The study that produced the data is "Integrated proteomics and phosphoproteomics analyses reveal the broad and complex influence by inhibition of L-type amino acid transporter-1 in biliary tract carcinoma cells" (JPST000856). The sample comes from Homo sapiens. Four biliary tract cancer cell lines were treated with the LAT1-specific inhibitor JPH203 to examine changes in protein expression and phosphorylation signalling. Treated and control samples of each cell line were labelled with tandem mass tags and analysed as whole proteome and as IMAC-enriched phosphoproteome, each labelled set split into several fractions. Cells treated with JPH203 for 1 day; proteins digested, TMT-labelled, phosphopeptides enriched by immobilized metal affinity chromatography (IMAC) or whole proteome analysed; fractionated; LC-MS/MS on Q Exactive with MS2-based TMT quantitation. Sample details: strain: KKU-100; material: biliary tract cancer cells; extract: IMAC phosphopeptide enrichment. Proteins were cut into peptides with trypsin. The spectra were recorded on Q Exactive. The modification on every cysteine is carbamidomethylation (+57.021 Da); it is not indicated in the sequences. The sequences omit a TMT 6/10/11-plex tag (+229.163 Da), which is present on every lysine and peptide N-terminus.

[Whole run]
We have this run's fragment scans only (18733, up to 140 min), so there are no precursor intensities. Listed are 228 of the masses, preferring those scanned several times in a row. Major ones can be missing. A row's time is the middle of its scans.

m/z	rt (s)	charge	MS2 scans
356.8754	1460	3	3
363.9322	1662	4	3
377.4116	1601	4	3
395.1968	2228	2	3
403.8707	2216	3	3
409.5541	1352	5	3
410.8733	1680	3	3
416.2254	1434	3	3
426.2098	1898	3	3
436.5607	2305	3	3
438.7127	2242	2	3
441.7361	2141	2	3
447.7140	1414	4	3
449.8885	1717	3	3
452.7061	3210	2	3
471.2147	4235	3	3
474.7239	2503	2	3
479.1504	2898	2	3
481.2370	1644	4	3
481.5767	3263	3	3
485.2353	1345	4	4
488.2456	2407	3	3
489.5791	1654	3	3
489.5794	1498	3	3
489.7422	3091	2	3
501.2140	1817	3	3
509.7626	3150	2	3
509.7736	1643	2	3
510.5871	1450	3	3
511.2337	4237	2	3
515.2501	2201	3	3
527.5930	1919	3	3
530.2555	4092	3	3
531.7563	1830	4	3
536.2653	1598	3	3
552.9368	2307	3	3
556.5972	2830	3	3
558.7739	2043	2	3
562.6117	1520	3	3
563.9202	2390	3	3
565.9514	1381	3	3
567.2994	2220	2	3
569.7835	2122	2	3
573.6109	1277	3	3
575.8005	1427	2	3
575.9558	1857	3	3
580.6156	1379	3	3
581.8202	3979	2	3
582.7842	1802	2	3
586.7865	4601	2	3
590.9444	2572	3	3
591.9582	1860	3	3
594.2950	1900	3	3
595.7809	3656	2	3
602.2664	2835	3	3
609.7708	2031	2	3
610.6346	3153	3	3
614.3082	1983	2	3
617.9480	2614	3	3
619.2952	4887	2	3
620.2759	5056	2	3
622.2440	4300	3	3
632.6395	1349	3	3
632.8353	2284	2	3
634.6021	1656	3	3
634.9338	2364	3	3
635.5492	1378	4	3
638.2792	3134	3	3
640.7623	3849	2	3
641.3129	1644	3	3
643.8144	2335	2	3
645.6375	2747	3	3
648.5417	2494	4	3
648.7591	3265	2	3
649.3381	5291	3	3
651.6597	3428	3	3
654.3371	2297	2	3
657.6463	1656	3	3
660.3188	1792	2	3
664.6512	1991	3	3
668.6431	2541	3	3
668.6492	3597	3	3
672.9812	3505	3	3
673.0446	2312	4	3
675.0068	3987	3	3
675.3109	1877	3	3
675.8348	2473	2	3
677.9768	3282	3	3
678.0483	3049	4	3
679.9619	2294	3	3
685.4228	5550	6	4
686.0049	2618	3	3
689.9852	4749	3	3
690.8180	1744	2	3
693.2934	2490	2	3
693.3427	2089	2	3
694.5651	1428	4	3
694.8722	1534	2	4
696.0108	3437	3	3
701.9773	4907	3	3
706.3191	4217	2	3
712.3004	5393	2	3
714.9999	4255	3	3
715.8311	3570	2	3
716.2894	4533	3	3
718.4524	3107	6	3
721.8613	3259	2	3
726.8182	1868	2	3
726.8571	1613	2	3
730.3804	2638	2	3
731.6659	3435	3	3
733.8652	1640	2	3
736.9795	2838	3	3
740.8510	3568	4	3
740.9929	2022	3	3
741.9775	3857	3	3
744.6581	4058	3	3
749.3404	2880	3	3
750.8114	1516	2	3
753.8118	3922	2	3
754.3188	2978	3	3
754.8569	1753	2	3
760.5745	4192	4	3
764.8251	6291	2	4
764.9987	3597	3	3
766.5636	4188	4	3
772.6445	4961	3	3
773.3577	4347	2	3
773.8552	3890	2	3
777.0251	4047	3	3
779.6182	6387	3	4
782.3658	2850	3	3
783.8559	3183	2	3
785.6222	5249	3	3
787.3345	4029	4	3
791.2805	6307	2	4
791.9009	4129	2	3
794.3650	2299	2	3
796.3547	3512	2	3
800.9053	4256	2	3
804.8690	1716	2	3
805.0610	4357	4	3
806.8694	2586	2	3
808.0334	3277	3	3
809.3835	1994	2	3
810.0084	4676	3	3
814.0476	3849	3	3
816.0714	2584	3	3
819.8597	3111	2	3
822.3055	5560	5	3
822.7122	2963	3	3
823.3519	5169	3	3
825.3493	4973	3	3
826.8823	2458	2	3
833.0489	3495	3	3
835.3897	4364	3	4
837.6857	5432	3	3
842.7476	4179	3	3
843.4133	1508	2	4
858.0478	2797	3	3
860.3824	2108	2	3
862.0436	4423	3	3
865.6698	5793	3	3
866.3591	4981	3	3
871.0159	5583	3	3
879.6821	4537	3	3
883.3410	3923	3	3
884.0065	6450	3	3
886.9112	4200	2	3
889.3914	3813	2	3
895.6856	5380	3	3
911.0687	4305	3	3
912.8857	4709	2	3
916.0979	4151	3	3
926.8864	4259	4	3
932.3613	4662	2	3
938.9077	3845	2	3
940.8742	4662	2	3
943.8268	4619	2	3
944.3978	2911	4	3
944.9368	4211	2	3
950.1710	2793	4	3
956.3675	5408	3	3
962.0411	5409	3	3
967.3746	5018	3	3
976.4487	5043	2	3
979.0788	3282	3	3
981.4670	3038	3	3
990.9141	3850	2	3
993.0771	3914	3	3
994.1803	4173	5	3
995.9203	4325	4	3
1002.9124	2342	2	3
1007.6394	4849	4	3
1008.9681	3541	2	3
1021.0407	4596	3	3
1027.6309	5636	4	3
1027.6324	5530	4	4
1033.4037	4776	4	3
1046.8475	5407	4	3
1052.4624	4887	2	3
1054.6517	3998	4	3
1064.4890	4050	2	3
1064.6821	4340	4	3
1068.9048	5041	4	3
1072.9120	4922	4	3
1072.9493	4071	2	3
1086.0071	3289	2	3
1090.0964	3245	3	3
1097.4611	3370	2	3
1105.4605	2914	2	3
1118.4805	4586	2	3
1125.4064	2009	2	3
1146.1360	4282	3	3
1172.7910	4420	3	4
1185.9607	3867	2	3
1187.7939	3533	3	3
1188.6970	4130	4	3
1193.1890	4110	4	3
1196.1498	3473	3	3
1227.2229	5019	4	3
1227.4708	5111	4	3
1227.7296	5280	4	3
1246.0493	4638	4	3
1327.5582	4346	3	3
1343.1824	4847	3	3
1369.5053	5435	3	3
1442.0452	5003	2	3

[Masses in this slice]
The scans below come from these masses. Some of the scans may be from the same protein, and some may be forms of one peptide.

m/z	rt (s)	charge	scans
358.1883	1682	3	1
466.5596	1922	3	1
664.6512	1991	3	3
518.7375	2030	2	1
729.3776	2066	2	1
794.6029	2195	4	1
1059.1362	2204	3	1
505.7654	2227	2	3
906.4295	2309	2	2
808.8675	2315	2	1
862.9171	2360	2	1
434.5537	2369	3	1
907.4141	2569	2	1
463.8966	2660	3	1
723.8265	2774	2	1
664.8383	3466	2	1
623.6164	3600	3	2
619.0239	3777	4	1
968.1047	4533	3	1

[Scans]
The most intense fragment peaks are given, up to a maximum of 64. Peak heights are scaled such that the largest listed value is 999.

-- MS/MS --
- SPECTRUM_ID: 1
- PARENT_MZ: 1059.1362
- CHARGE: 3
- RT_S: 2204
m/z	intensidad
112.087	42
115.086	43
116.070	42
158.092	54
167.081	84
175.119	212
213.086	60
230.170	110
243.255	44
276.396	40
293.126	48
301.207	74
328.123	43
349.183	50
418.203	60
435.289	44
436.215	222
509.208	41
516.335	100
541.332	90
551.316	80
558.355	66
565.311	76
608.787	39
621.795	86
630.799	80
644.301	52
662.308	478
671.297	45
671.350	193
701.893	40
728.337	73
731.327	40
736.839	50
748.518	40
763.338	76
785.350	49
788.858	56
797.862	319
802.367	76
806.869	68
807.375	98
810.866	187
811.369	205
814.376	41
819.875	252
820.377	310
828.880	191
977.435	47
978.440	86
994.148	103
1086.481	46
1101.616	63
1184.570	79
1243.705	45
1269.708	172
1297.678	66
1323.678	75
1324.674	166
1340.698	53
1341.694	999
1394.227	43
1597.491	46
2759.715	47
Best hit: ATRPASTSQPDPS(+79.97)PDRSANTS(+79.97)PESSSR, probability 85%
Assignments: 175.119 (y1); 349.183 (y3); 436.215 (y4); 662.308 (y6); 301.207 (b1); 558.355 (b3); 565.311 (b9(2+)); 1341.694 (b11); 671.350 (b11(2+)); 158.092 (y1-NH3); 418.203 (y4-H2O); 644.301 (y6-H2O); 731.327 (y7-H3PO4); 630.799 (y12-H3PO4(2+)); 736.839 (y14-H3PO4(2+)); 541.332 (b3-NH3); 1323.678 (b11-H2O); 1324.674 (b11-NH3); 213.086 (internal PD); 112.087 (R-NH3 immonium); 230.170 (intact tag)

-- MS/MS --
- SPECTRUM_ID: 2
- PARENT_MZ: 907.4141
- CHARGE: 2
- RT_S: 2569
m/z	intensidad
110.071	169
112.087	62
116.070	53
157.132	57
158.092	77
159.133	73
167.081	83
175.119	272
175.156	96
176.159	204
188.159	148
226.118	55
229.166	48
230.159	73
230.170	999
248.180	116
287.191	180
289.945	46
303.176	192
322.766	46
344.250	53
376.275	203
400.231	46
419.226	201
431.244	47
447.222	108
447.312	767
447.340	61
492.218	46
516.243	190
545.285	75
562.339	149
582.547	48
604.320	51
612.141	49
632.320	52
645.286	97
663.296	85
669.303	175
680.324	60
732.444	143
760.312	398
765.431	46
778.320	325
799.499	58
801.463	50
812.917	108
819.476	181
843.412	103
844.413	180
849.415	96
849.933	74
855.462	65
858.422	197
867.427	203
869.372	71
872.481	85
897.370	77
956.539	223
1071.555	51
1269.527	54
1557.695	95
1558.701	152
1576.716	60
Best hit: GCS(+79.97)EDHSGLDAK, probability 99%
Assignments: 376.275 (y1); 447.312 (y2); 562.339 (y3); 732.444 (y5); 819.476 (y6); 956.539 (y7); 1071.555 (y8); 287.191 (b1); 447.222 (b2); 801.463 (y6-H2O); 516.243 (b3-H3PO4); 645.286 (b4-H3PO4); 760.312 (b5-H3PO4); 897.370 (b6-H3PO4); 1269.527 (b10-H3PO4); 419.226 (a2); 858.422 (parent-H3PO4(2+)); 110.071 (H immonium); 230.170 (intact tag)

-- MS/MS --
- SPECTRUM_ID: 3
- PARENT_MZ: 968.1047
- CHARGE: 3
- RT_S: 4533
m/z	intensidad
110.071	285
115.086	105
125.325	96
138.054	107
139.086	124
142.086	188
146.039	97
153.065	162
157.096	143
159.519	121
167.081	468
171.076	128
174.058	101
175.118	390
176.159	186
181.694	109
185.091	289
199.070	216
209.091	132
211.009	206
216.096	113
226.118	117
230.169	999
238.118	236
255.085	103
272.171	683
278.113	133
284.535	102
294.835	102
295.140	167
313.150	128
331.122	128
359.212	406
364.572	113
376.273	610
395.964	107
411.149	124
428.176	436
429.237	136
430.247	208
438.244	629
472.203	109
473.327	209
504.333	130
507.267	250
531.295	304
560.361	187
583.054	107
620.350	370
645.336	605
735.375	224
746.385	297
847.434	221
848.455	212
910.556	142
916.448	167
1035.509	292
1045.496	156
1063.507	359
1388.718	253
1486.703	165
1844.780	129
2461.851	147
Best hit: EATNTTSEPSAPSQDLLDLS(+79.97)PS(+79.97)PR, probability 85%
Assignments: 175.118 (y1); 272.171 (y2); 359.212 (b1); 430.247 (b2); 531.295 (b3); 645.336 (b4); 746.385 (b5); 847.434 (b6); 1063.507 (b8); 438.244 (y4-H3PO4); 1486.703 (y13-H3PO4); 916.448 (b7-H2O); 1045.496 (b8-H2O); 1035.509 (a8); 295.140 (internal PSQ-H2O); 313.150 (internal PSQ); 331.122 (internal SQD); 428.176 (internal PSQD); 230.169 (intact tag)

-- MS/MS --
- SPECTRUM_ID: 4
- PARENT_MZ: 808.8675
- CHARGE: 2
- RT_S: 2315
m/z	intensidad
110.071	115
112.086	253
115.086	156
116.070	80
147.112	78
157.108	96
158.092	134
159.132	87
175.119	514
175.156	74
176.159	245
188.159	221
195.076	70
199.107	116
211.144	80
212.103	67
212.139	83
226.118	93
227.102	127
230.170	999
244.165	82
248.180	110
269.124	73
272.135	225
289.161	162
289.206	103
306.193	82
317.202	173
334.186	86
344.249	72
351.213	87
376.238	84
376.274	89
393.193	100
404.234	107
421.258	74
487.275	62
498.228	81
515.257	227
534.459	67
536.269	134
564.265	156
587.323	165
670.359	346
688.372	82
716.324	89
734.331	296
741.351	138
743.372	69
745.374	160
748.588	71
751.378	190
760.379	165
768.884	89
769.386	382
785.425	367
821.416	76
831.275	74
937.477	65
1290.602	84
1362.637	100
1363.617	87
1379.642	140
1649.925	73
Best hit: SSCST(+79.97)PLSQANR, probability 75%; else SSCS(+79.97)TPLSQANR, probability 20%
Positional isomers that this scan does not fully resolve.
Assignments (first sequence): 175.119 (y1); 289.161 (y2); 688.372 (y6); 785.425 (y7); 317.202 (b1); 404.234 (b2); 564.265 (b3); 157.108 (y1-H2O); 158.092 (y1-NH3); 272.135 (y2-NH3); 670.359 (y6-H2O); 734.331 (b5-H3PO4); 289.206 (a1); 376.238 (a2); 536.269 (a3); 112.086 (R-NH3 immonium); 230.170 (intact tag)

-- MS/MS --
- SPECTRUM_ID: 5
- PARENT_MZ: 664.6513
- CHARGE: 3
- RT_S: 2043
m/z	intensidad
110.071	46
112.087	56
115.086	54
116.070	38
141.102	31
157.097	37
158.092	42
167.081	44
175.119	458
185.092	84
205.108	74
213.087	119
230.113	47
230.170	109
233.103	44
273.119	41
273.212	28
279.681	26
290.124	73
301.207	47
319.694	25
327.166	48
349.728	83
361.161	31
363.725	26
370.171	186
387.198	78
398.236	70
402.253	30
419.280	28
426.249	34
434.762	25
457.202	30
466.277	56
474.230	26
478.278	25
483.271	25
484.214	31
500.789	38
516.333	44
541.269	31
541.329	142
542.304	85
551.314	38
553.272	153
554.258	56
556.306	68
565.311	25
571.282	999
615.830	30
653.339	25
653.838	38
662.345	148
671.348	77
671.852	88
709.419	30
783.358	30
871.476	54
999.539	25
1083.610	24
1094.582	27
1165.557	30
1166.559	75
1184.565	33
Best hit: ATRPAS(+79.97)TSQPDPSPDR, probability 90%; else ATRPASTS(+79.97)QPDPSPDR, probability 5%
Positional isomers that this scan does not fully resolve.
Assignments (first sequence): 175.119 (y1); 387.198 (y3); 474.230 (y4); 571.282 (y5); 783.358 (y7); 301.207 (b1); 402.253 (b2); 279.681 (b3(2+)); 363.725 (b5(2+)); 541.269 (b8(2+)); 158.092 (y1-NH3); 273.119 (y2-NH3); 370.171 (y3-NH3); 457.202 (y4-NH3); 553.272 (y5-H2O); 554.258 (y5-NH3); 541.329 (b3-NH3); 319.694 (b4-NH3(2+)); 709.419 (b5-NH3); 398.236 (b6-H3PO4(2+)); 556.306 (b9-H3PO4(2+)); 662.345 (b11-H3PO4(2+)); 273.212 (a1); 157.097 (internal PS-CO); 167.081 (internal PS-H2O); 185.092 (internal PS); 213.087 (internal PD); 112.087 (R-NH3 immonium); 230.170 (intact tag)

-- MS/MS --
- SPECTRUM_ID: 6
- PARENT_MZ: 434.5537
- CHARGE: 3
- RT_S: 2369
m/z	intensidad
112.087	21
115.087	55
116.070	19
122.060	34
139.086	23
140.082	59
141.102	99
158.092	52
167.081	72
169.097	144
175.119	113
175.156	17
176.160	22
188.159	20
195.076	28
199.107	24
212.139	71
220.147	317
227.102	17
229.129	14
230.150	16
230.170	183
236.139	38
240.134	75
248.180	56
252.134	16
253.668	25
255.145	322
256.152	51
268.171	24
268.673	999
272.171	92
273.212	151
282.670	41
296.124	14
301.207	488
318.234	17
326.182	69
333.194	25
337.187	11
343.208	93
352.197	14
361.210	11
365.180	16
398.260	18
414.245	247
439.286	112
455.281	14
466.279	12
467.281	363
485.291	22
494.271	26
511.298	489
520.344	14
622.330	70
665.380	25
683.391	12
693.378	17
Best hit: APS(+79.97)PEPAAPR, probability 99%
Assignments: 175.119 (y1); 272.171 (y2); 343.208 (y3); 414.245 (y4); 511.298 (y5); 256.152 (y5(2+)); 301.207 (b1); 398.260 (b2); 158.092 (y1-NH3); 255.145 (y2-NH3); 326.182 (y3-NH3); 494.271 (y5-NH3); 622.330 (y6-H2O); 467.281 (b3-H3PO4); 693.378 (b5-H3PO4); 273.212 (a1); 141.102 (internal PA-CO); 169.097 (internal PA); 199.107 (internal PE-CO); 227.102 (internal PE); 240.134 (internal PAA); 337.187 (internal PAAP); 112.087 (R-NH3 immonium); 230.170 (intact tag)

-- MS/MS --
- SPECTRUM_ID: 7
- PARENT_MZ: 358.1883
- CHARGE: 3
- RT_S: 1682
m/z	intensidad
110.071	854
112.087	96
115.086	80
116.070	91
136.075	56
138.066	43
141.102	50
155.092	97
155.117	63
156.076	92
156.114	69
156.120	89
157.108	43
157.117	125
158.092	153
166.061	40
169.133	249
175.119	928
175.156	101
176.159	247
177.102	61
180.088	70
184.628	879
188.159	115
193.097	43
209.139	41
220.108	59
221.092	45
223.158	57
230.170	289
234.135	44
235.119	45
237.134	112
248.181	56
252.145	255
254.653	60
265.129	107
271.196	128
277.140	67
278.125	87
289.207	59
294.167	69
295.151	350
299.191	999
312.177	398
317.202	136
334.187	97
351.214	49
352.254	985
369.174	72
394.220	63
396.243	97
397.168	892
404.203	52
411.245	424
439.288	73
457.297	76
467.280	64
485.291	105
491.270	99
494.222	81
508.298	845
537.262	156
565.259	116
Best hit: S(+79.97)PAPVHR, probability 99%
Assignments: 175.119 (y1); 312.177 (y2); 411.245 (y3); 508.298 (y4); 254.653 (y4(2+)); 397.168 (b1); 494.222 (b2); 565.259 (b3); 157.108 (y1-H2O); 158.092 (y1-NH3); 294.167 (y2-H2O); 295.151 (y2-NH3); 394.220 (y3-NH3); 491.270 (y4-NH3); 396.243 (b2-H3PO4); 467.280 (b3-H3PO4); 369.174 (a1); 537.262 (a3); 209.139 (internal VH-CO); 237.134 (internal VH); 334.187 (internal PVH); 110.071 (H immonium); 112.087 (R-NH3 immonium); 230.170 (intact tag)

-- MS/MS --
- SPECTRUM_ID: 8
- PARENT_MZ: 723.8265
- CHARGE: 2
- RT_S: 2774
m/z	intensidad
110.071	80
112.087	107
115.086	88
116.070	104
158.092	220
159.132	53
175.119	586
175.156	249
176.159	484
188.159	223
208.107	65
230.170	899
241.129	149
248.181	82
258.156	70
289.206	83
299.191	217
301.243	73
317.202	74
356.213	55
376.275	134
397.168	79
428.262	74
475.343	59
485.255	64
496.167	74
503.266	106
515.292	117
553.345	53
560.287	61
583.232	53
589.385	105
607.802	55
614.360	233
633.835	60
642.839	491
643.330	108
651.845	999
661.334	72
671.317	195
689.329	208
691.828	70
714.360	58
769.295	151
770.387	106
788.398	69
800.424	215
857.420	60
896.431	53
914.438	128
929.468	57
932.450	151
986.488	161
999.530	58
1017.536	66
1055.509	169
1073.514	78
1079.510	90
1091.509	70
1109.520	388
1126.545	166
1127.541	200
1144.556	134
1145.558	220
Best hit: S(+79.97)GEGEVSGLM(+15.99)R, probability 75%; else SGEGEVS(+79.97)GLM(+15.99)R, probability 25%
Positional isomers that this scan does not fully resolve.
Assignments (first sequence): 175.119 (y1); 397.168 (b1); 583.232 (b3); 769.295 (b5); 158.092 (y1-NH3); 258.156 (y2-CH4SO); 428.262 (y4-CH4SO); 515.292 (y5-CH4SO); 614.360 (y6-CH4SO); 661.334 (y6-NH3); 800.424 (y8-CH4SO); 929.468 (y9-CH4SO); 986.488 (y10-CH4SO); 356.213 (b2-H3PO4); 485.255 (b3-H3PO4); 671.317 (b5-H3PO4); 770.387 (b6-H3PO4); 857.420 (b7-H3PO4); 914.438 (b8-H3PO4); 691.828 (parent-CH4SO(2+)); 112.087 (R-NH3 immonium); 230.170 (intact tag)

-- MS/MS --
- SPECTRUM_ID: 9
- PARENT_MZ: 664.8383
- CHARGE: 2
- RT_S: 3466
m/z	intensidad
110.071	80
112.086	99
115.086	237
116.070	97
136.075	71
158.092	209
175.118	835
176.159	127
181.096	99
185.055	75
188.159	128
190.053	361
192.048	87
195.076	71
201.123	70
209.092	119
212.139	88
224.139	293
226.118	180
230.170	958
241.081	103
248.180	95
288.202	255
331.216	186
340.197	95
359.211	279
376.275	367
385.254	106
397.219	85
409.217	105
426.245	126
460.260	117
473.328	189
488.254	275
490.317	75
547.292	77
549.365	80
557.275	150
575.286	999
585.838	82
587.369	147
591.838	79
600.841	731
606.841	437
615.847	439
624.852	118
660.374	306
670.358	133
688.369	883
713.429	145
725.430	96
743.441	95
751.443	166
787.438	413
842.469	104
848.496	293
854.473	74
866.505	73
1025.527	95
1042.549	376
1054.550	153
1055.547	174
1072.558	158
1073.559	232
Best hit: EESIVSS(+79.97)LR, probability 80%; else EESIVS(+79.97)SLR, probability 20%
Positional isomers that this scan does not fully resolve.
Assignments (first sequence): 175.118 (y1); 288.202 (y2); 359.211 (b1); 488.254 (b2); 575.286 (b3); 688.369 (b4); 787.438 (b5); 158.092 (y1-NH3); 743.441 (y7-H3PO4); 557.275 (b3-H2O); 670.358 (b4-H2O); 331.216 (a1); 460.260 (a2); 547.292 (a3); 660.374 (a4); 615.847 (parent-H3PO4(2+)); 112.086 (R-NH3 immonium); 230.170 (intact tag)

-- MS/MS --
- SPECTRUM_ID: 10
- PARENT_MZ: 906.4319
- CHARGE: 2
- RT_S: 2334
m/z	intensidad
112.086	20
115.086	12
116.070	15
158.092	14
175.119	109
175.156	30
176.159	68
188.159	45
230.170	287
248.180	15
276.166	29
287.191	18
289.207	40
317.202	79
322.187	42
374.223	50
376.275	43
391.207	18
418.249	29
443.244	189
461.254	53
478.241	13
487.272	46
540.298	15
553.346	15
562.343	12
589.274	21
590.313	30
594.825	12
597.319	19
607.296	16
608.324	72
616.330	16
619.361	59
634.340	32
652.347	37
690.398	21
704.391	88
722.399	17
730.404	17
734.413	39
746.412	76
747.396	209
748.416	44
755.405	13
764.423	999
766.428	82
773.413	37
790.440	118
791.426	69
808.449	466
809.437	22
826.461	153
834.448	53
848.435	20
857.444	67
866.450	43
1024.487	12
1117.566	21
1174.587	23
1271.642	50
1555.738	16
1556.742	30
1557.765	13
Best hit: SGS(+79.97)PGPGEGSAGGEK, probability 99%
Assignments: 376.275 (y1); 562.343 (y3); 619.361 (y4); 690.398 (y5); 834.448 (y7); 1117.566 (y10); 1174.587 (y11); 1271.642 (y12); 317.202 (b1); 374.223 (b2); 443.244 (b3-H3PO4); 540.298 (b4-H3PO4); 597.319 (b5-H3PO4); 1024.487 (b10-H3PO4); 289.207 (a1); 857.444 (parent-H3PO4(2+)); 230.170 (intact tag)

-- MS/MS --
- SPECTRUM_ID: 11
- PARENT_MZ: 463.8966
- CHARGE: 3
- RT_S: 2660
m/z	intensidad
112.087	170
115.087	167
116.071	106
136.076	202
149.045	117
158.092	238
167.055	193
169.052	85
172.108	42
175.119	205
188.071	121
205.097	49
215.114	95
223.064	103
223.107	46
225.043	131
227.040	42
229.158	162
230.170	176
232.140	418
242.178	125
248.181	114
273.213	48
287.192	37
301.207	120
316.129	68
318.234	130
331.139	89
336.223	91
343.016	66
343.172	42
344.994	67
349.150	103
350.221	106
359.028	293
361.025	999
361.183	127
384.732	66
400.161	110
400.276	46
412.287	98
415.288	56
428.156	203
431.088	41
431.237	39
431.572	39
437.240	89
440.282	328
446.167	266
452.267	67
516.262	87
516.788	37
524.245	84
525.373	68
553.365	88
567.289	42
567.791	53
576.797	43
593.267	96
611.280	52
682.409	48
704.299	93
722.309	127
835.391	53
Best hit: ARIES(+79.97)YEGR, probability 99%
Assignments: 175.119 (y1); 232.140 (y2); 361.183 (y3); 524.245 (y4); 301.207 (b1); 229.158 (b2(2+)); 350.221 (b4(2+)); 158.092 (y1-NH3); 215.114 (y2-NH3); 343.172 (y3-H2O); 593.267 (y5-H3PO4); 722.309 (y6-H3PO4); 835.391 (y7-H3PO4); 440.282 (b2-NH3); 553.365 (b3-NH3); 682.409 (b4-NH3); 384.732 (b5-H3PO4(2+)); 273.213 (a1); 431.237 (parent-H3PO4(3+)); 112.087 (R-NH3 immonium); 136.076 (Y immonium); 230.170 (intact tag); 431.572 (parent-H3PO4(3+) iso1)

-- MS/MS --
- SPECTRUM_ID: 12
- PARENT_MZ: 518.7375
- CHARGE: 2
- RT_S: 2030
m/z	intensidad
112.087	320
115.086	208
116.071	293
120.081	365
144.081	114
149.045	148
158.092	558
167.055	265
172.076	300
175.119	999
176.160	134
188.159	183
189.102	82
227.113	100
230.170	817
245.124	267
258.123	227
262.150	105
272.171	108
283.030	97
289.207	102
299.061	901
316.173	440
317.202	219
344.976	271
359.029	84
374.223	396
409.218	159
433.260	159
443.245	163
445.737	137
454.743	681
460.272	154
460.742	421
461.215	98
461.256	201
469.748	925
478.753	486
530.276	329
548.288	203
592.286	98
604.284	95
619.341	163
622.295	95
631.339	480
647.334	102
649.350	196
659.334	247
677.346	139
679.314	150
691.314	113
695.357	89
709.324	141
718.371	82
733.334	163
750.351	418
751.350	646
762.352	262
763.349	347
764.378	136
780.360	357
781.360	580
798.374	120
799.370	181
Best hit: SGSS(+79.97)FSR, probability 85%; else SGS(+79.97)SFSR, probability 5%; else SGSSFS(+79.97)R, probability 5%
Positional isomers that this scan does not fully resolve.
Assignments (first sequence): 175.119 (y1); 262.150 (y2); 409.218 (y3); 317.202 (b1); 374.223 (b2); 461.256 (b3); 158.092 (y1-NH3); 245.124 (y2-NH3); 622.295 (y6-H3PO4); 443.245 (b3-H2O); 530.276 (b4-H3PO4); 677.346 (b5-H3PO4); 764.378 (b6-H3PO4); 289.207 (a1); 433.260 (a3); 469.748 (parent-H3PO4(2+)); 112.087 (R-NH3 immonium); 120.081 (F immonium); 230.170 (intact tag)

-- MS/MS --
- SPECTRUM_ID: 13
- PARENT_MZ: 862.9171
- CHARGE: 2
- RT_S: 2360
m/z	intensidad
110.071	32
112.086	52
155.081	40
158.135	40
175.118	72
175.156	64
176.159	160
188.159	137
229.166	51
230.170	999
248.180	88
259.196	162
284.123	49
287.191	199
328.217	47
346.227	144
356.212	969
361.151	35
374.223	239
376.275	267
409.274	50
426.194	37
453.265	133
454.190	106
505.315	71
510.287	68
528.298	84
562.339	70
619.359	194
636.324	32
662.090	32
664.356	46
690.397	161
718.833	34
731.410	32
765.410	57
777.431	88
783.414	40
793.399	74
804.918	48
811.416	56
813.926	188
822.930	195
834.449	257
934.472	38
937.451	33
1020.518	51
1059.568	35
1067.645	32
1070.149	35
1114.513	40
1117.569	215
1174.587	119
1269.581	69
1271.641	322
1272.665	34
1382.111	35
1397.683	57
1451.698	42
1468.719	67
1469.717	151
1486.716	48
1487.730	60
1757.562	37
Against scan 10, the neutral mass is about 87.03 Da lighter. Recurring here: that scan's y1, y3, y4, y5, y7, y10, y11 and y12. Moved by the same mass: scan 10's b2 to 287.191 (b1 here).
Best hit: GS(+79.97)PGPGEGSAGGEK, probability 99%
Assignments: 376.275 (y1); 505.315 (y2); 562.339 (y3); 619.359 (y4); 690.397 (y5); 777.431 (y6); 834.449 (y7); 1020.518 (y9); 1117.569 (y10); 1174.587 (y11); 1271.641 (y12); 636.324 (y12(2+)); 287.191 (b1); 454.190 (b2); 356.212 (b2-H3PO4); 453.265 (b3-H3PO4); 510.287 (b4-H3PO4); 664.356 (b6-H3PO4); 793.399 (b7-H3PO4); 937.451 (b9-H3PO4); 259.196 (a1); 426.194 (a2); 813.926 (parent-H3PO4(2+)); 155.081 (internal PG); 284.123 (internal PGE); 230.170 (intact tag)

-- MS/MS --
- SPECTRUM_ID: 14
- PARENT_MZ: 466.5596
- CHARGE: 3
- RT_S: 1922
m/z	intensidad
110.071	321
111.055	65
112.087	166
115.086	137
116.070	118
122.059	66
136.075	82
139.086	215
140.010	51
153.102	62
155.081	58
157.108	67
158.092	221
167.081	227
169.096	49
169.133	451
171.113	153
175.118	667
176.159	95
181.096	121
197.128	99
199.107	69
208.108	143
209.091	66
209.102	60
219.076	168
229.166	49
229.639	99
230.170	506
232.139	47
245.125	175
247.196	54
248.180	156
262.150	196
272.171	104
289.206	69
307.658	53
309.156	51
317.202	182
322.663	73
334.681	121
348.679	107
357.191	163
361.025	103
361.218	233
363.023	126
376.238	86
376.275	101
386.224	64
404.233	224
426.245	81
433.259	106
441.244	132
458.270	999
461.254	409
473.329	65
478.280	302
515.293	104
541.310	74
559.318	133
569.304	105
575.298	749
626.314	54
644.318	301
Best hit: SSGNS(+79.97)PTPVSR, probability 95%
Assignments: 175.118 (y1); 262.150 (y2); 361.218 (y3); 458.270 (y4); 229.639 (y4(2+)); 559.318 (y5); 317.202 (b1); 404.233 (b2); 461.254 (b3); 575.298 (b4); 157.108 (y1-H2O); 158.092 (y1-NH3); 245.125 (y2-NH3); 441.244 (y4-NH3); 541.310 (y5-H2O); 386.224 (b2-H2O); 644.318 (b5-H3PO4); 289.206 (a1); 376.238 (a2); 433.259 (a3); 169.133 (internal PV-CO); 171.113 (internal PT-CO); 181.096 (internal PT-H2O); 197.128 (internal PV); 199.107 (internal PT); 112.087 (R-NH3 immonium); 230.170 (intact tag)

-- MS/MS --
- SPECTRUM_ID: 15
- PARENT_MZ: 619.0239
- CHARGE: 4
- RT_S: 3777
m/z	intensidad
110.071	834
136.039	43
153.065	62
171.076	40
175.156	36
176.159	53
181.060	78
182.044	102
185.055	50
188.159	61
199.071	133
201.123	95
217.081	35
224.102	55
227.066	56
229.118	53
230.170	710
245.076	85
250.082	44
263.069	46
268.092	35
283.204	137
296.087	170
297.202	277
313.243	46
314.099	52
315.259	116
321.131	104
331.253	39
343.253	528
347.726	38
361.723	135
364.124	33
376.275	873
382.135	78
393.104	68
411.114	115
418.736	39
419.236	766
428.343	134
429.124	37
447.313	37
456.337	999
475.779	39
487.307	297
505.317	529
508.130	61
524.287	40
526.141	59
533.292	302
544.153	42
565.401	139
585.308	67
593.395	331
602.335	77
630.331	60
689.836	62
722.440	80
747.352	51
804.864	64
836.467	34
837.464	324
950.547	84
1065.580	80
Best hit: LLHEDLDES(+79.97)DDDM(+15.99)DEK, probability 99%
Assignments: 376.275 (y1); 505.317 (y2); 343.253 (b1); 456.337 (b2); 593.395 (b3); 297.202 (b3(2+)); 722.440 (b4); 361.723 (b4(2+)); 837.464 (b5); 419.236 (b5(2+)); 950.547 (b6); 475.779 (b6(2+)); 1065.580 (b7); 533.292 (b7(2+)); 487.307 (y2-H2O); 602.335 (y3-H2O); 524.287 (b7-H2O(2+)); 689.836 (b10-H3PO4(2+)); 747.352 (b11-H3PO4(2+)); 804.864 (b12-H3PO4(2+)); 315.259 (a1); 428.343 (a2); 565.401 (a3); 201.123 (internal DL-CO); 217.081 (internal ED-CO); 227.066 (internal ED-H2O); 229.118 (internal DL); 245.076 (internal ED); 263.069 (internal DM(+15.99)); 364.124 (internal HED-H2O); 382.135 (internal HED); 110.071 (H immonium); 230.170 (intact tag)

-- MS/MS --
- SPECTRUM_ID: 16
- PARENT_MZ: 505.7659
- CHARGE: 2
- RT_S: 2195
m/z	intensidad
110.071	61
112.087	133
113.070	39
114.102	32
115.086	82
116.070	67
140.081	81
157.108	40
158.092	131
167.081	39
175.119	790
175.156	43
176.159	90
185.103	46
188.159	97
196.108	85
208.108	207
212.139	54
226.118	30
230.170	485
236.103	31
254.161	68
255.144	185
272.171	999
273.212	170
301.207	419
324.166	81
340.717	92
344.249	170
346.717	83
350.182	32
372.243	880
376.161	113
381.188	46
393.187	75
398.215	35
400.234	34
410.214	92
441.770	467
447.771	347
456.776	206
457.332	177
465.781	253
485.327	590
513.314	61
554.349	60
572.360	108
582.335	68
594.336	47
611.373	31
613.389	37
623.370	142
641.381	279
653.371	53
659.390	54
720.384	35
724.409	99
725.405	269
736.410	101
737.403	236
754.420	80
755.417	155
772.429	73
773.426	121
Best hit: AALSS(+79.97)PR, probability 99%
Assignments: 175.119 (y1); 272.171 (y2); 301.207 (b1); 372.243 (b2); 485.327 (b3); 572.360 (b4); 157.108 (y1-H2O); 158.092 (y1-NH3); 254.161 (y2-H2O); 255.144 (y2-NH3); 554.349 (b4-H2O); 641.381 (b5-H3PO4); 273.212 (a1); 344.249 (a2); 457.332 (a3); 456.776 (parent-H3PO4(2+)); 112.087 (R-NH3 immonium); 230.170 (intact tag)

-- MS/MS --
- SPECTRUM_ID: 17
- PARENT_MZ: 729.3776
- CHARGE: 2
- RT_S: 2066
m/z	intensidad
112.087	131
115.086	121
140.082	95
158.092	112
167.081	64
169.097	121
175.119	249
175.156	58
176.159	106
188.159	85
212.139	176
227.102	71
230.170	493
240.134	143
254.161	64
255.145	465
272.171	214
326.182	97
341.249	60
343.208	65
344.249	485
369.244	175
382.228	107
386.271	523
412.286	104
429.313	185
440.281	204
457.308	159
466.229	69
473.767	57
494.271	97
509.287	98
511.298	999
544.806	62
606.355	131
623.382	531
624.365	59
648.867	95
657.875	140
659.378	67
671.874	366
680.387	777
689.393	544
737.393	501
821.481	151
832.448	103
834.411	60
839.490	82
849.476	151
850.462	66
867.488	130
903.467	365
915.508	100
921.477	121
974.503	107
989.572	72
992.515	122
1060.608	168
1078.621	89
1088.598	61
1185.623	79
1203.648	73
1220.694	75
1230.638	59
Relative to scan 6, the neutral mass is about 156.10 Da heavier. The peaks in common include that scan's y1, y2, y3 and y5. Shifted by that mass: scan 6's b1 to 457.308 (b2 here).
Best hit: RAPS(+79.97)PEPAAPR, probability 99%
Assignments: 175.119 (y1); 272.171 (y2); 343.208 (y3); 511.298 (y5); 737.393 (y7); 386.271 (b1); 457.308 (b2); 158.092 (y1-NH3); 254.161 (y2-H2O); 255.145 (y2-NH3); 326.182 (y3-NH3); 494.271 (y5-NH3); 903.467 (y9-H3PO4); 974.503 (y10-H3PO4); 440.281 (b2-NH3); 623.382 (b4-H3PO4); 849.476 (b6-H3PO4); 473.767 (b7-H3PO4(2+)); 509.287 (b8-H3PO4(2+)); 1088.598 (b9-H3PO4); 544.806 (b9-H3PO4(2+)); 429.313 (a2); 680.387 (parent-H3PO4(2+)); 169.097 (internal AP); 227.102 (internal PE); 240.134 (internal PAA); 466.229 (internal PEPAA); 112.087 (R-NH3 immonium); 230.170 (intact tag)

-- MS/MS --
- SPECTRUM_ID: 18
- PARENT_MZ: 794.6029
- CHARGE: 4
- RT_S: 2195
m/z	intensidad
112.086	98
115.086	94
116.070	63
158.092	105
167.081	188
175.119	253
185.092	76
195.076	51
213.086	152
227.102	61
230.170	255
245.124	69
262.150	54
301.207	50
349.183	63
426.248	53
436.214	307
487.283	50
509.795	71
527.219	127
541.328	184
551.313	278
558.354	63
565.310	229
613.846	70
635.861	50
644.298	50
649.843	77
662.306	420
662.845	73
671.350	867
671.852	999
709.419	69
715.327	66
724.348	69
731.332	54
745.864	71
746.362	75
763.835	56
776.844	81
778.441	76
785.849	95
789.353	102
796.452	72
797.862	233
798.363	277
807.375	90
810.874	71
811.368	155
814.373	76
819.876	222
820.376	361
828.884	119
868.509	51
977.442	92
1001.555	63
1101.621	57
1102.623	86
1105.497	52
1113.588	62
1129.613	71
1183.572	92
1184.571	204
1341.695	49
Best hit: ATRPASTSQPDPS(+79.97)PDRSANTS(+79.97)PESSSR, probability 40%; else ATRPASTSQPDPSPDRS(+79.97)ANTS(+79.97)PESSSR, probability 25%; else ATRPASTSQPDPSPDRSANT(+79.97)S(+79.97)PESSSR, probability 20%
Positional isomers that this scan does not fully resolve.
Assignments (first sequence): 175.119 (y1); 262.150 (y2); 349.183 (y3); 436.214 (y4); 662.306 (y6); 301.207 (b1); 558.354 (b3); 1001.555 (b8); 1129.613 (b9); 565.310 (b9(2+)); 1341.695 (b11); 671.350 (b11(2+)); 158.092 (y1-NH3); 245.124 (y2-NH3); 644.298 (y6-H2O); 731.332 (y7-H3PO4); 541.328 (b3-NH3); 709.419 (b5-NH3); 796.452 (b6-NH3); 1101.621 (a9); 426.248 (internal TRPA); 112.086 (R-NH3 immonium); 230.170 (intact tag); 671.852 (b11(2+) iso1)

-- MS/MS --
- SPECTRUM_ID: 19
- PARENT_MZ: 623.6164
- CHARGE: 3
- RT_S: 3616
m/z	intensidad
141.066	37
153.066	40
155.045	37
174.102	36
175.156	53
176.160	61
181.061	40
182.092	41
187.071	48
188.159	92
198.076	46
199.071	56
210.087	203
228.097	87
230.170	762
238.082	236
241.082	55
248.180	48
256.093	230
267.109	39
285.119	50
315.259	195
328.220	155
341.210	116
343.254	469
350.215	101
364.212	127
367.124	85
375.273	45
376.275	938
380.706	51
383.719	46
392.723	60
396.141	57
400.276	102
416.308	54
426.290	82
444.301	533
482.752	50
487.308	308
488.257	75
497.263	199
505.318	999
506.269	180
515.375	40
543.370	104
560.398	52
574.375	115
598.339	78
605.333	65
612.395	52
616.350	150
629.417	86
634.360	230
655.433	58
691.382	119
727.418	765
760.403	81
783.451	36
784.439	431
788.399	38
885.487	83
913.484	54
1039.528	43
Best hit: LTVS(+79.97)DGES(+79.97)GEEK, probability 99%
Assignments: 376.275 (y1); 505.318 (y2); 634.360 (y3); 691.382 (y4); 343.254 (b1); 444.301 (b2); 543.370 (b3); 487.308 (y2-H2O); 616.350 (y3-H2O); 760.403 (y5-H3PO4); 380.706 (y5-H3PO4(2+)); 426.290 (b2-H2O); 612.395 (b4-H3PO4); 727.418 (b5-H3PO4); 784.439 (b6-H3PO4); 913.484 (b7-H3PO4); 315.259 (a1); 416.308 (a2); 515.375 (a3); 187.071 (internal GE); 230.170 (intact tag)

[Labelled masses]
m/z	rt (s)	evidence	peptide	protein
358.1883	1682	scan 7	S(+79.97)PAPVHR	EIF4ENIF1
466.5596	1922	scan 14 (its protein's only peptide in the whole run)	SSGNS(+79.97)PTPVSR	BAG4 (rests on one peptide)
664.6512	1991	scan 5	ATRPAS(+79.97)TSQPDPSPDR (site uncertain)	BCL3
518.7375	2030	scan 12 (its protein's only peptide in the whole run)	SGSS(+79.97)FSR (site uncertain)	PIP5K1A (rests on one peptide)
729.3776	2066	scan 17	RAPS(+79.97)PEPAAPR	BCL3
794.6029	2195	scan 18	ATRPASTSQPDPS(+79.97)PDRSANTS(+79.97)PESSSR (site uncertain)	BCL3
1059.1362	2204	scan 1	ATRPASTSQPDPS(+79.97)PDRSANTS(+79.97)PESSSR	BCL3
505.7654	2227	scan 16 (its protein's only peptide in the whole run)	AALSS(+79.97)PR	INTS3 (rests on one peptide)
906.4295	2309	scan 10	SGS(+79.97)PGPGEGSAGGEK	TRIM28
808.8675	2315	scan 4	SSCST(+79.97)PLSQANR (site uncertain)	EIF4ENIF1
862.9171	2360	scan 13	GS(+79.97)PGPGEGSAGGEK	TRIM28
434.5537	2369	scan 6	APS(+79.97)PEPAAPR	BCL3
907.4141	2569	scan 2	GCS(+79.97)EDHSGLDAK	PRRC2B
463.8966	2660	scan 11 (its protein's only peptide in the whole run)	ARIES(+79.97)YEGR	STARD3NL (rests on one peptide)
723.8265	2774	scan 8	S(+79.97)GEGEVSGLM(+15.99)R (site uncertain)	TRIM28
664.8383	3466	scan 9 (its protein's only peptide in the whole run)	EESIVSS(+79.97)LR (site uncertain)	ARFGAP3 (rests on one peptide)
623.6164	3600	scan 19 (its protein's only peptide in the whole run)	LTVS(+79.97)DGES(+79.97)GEEK	ATRX (rests on one peptide)
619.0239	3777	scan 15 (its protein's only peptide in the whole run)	LLHEDLDES(+79.97)DDDM(+15.99)DEK	ASAP2 (rests on one peptide)
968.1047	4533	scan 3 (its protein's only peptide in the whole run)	EATNTTSEPSAPSQDLLDLS(+79.97)PS(+79.97)PR	TOM1L1 (rests on one peptide)

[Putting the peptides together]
- Scans 1, 5, 6, 17 and 18: 4 peptides of B-cell lymphoma 3 protein (BCL3, P20749). These scans cover residues 38-48 and 362-388 of its 454 residues.
- Scans 4 and 7: 2 peptides of Eukaryotic translation initiation factor 4E transporter (EIF4ENIF1, Q9NRA8). These scans cover residues 670-676 and 765-776 of its 985 residues.
- Scans 8, 10 and 13: 3 peptides of Transcription intermediary factor 1-beta (TRIM28, Q13263). These scans cover residues 17-31 and 473-483 of its 835 residues.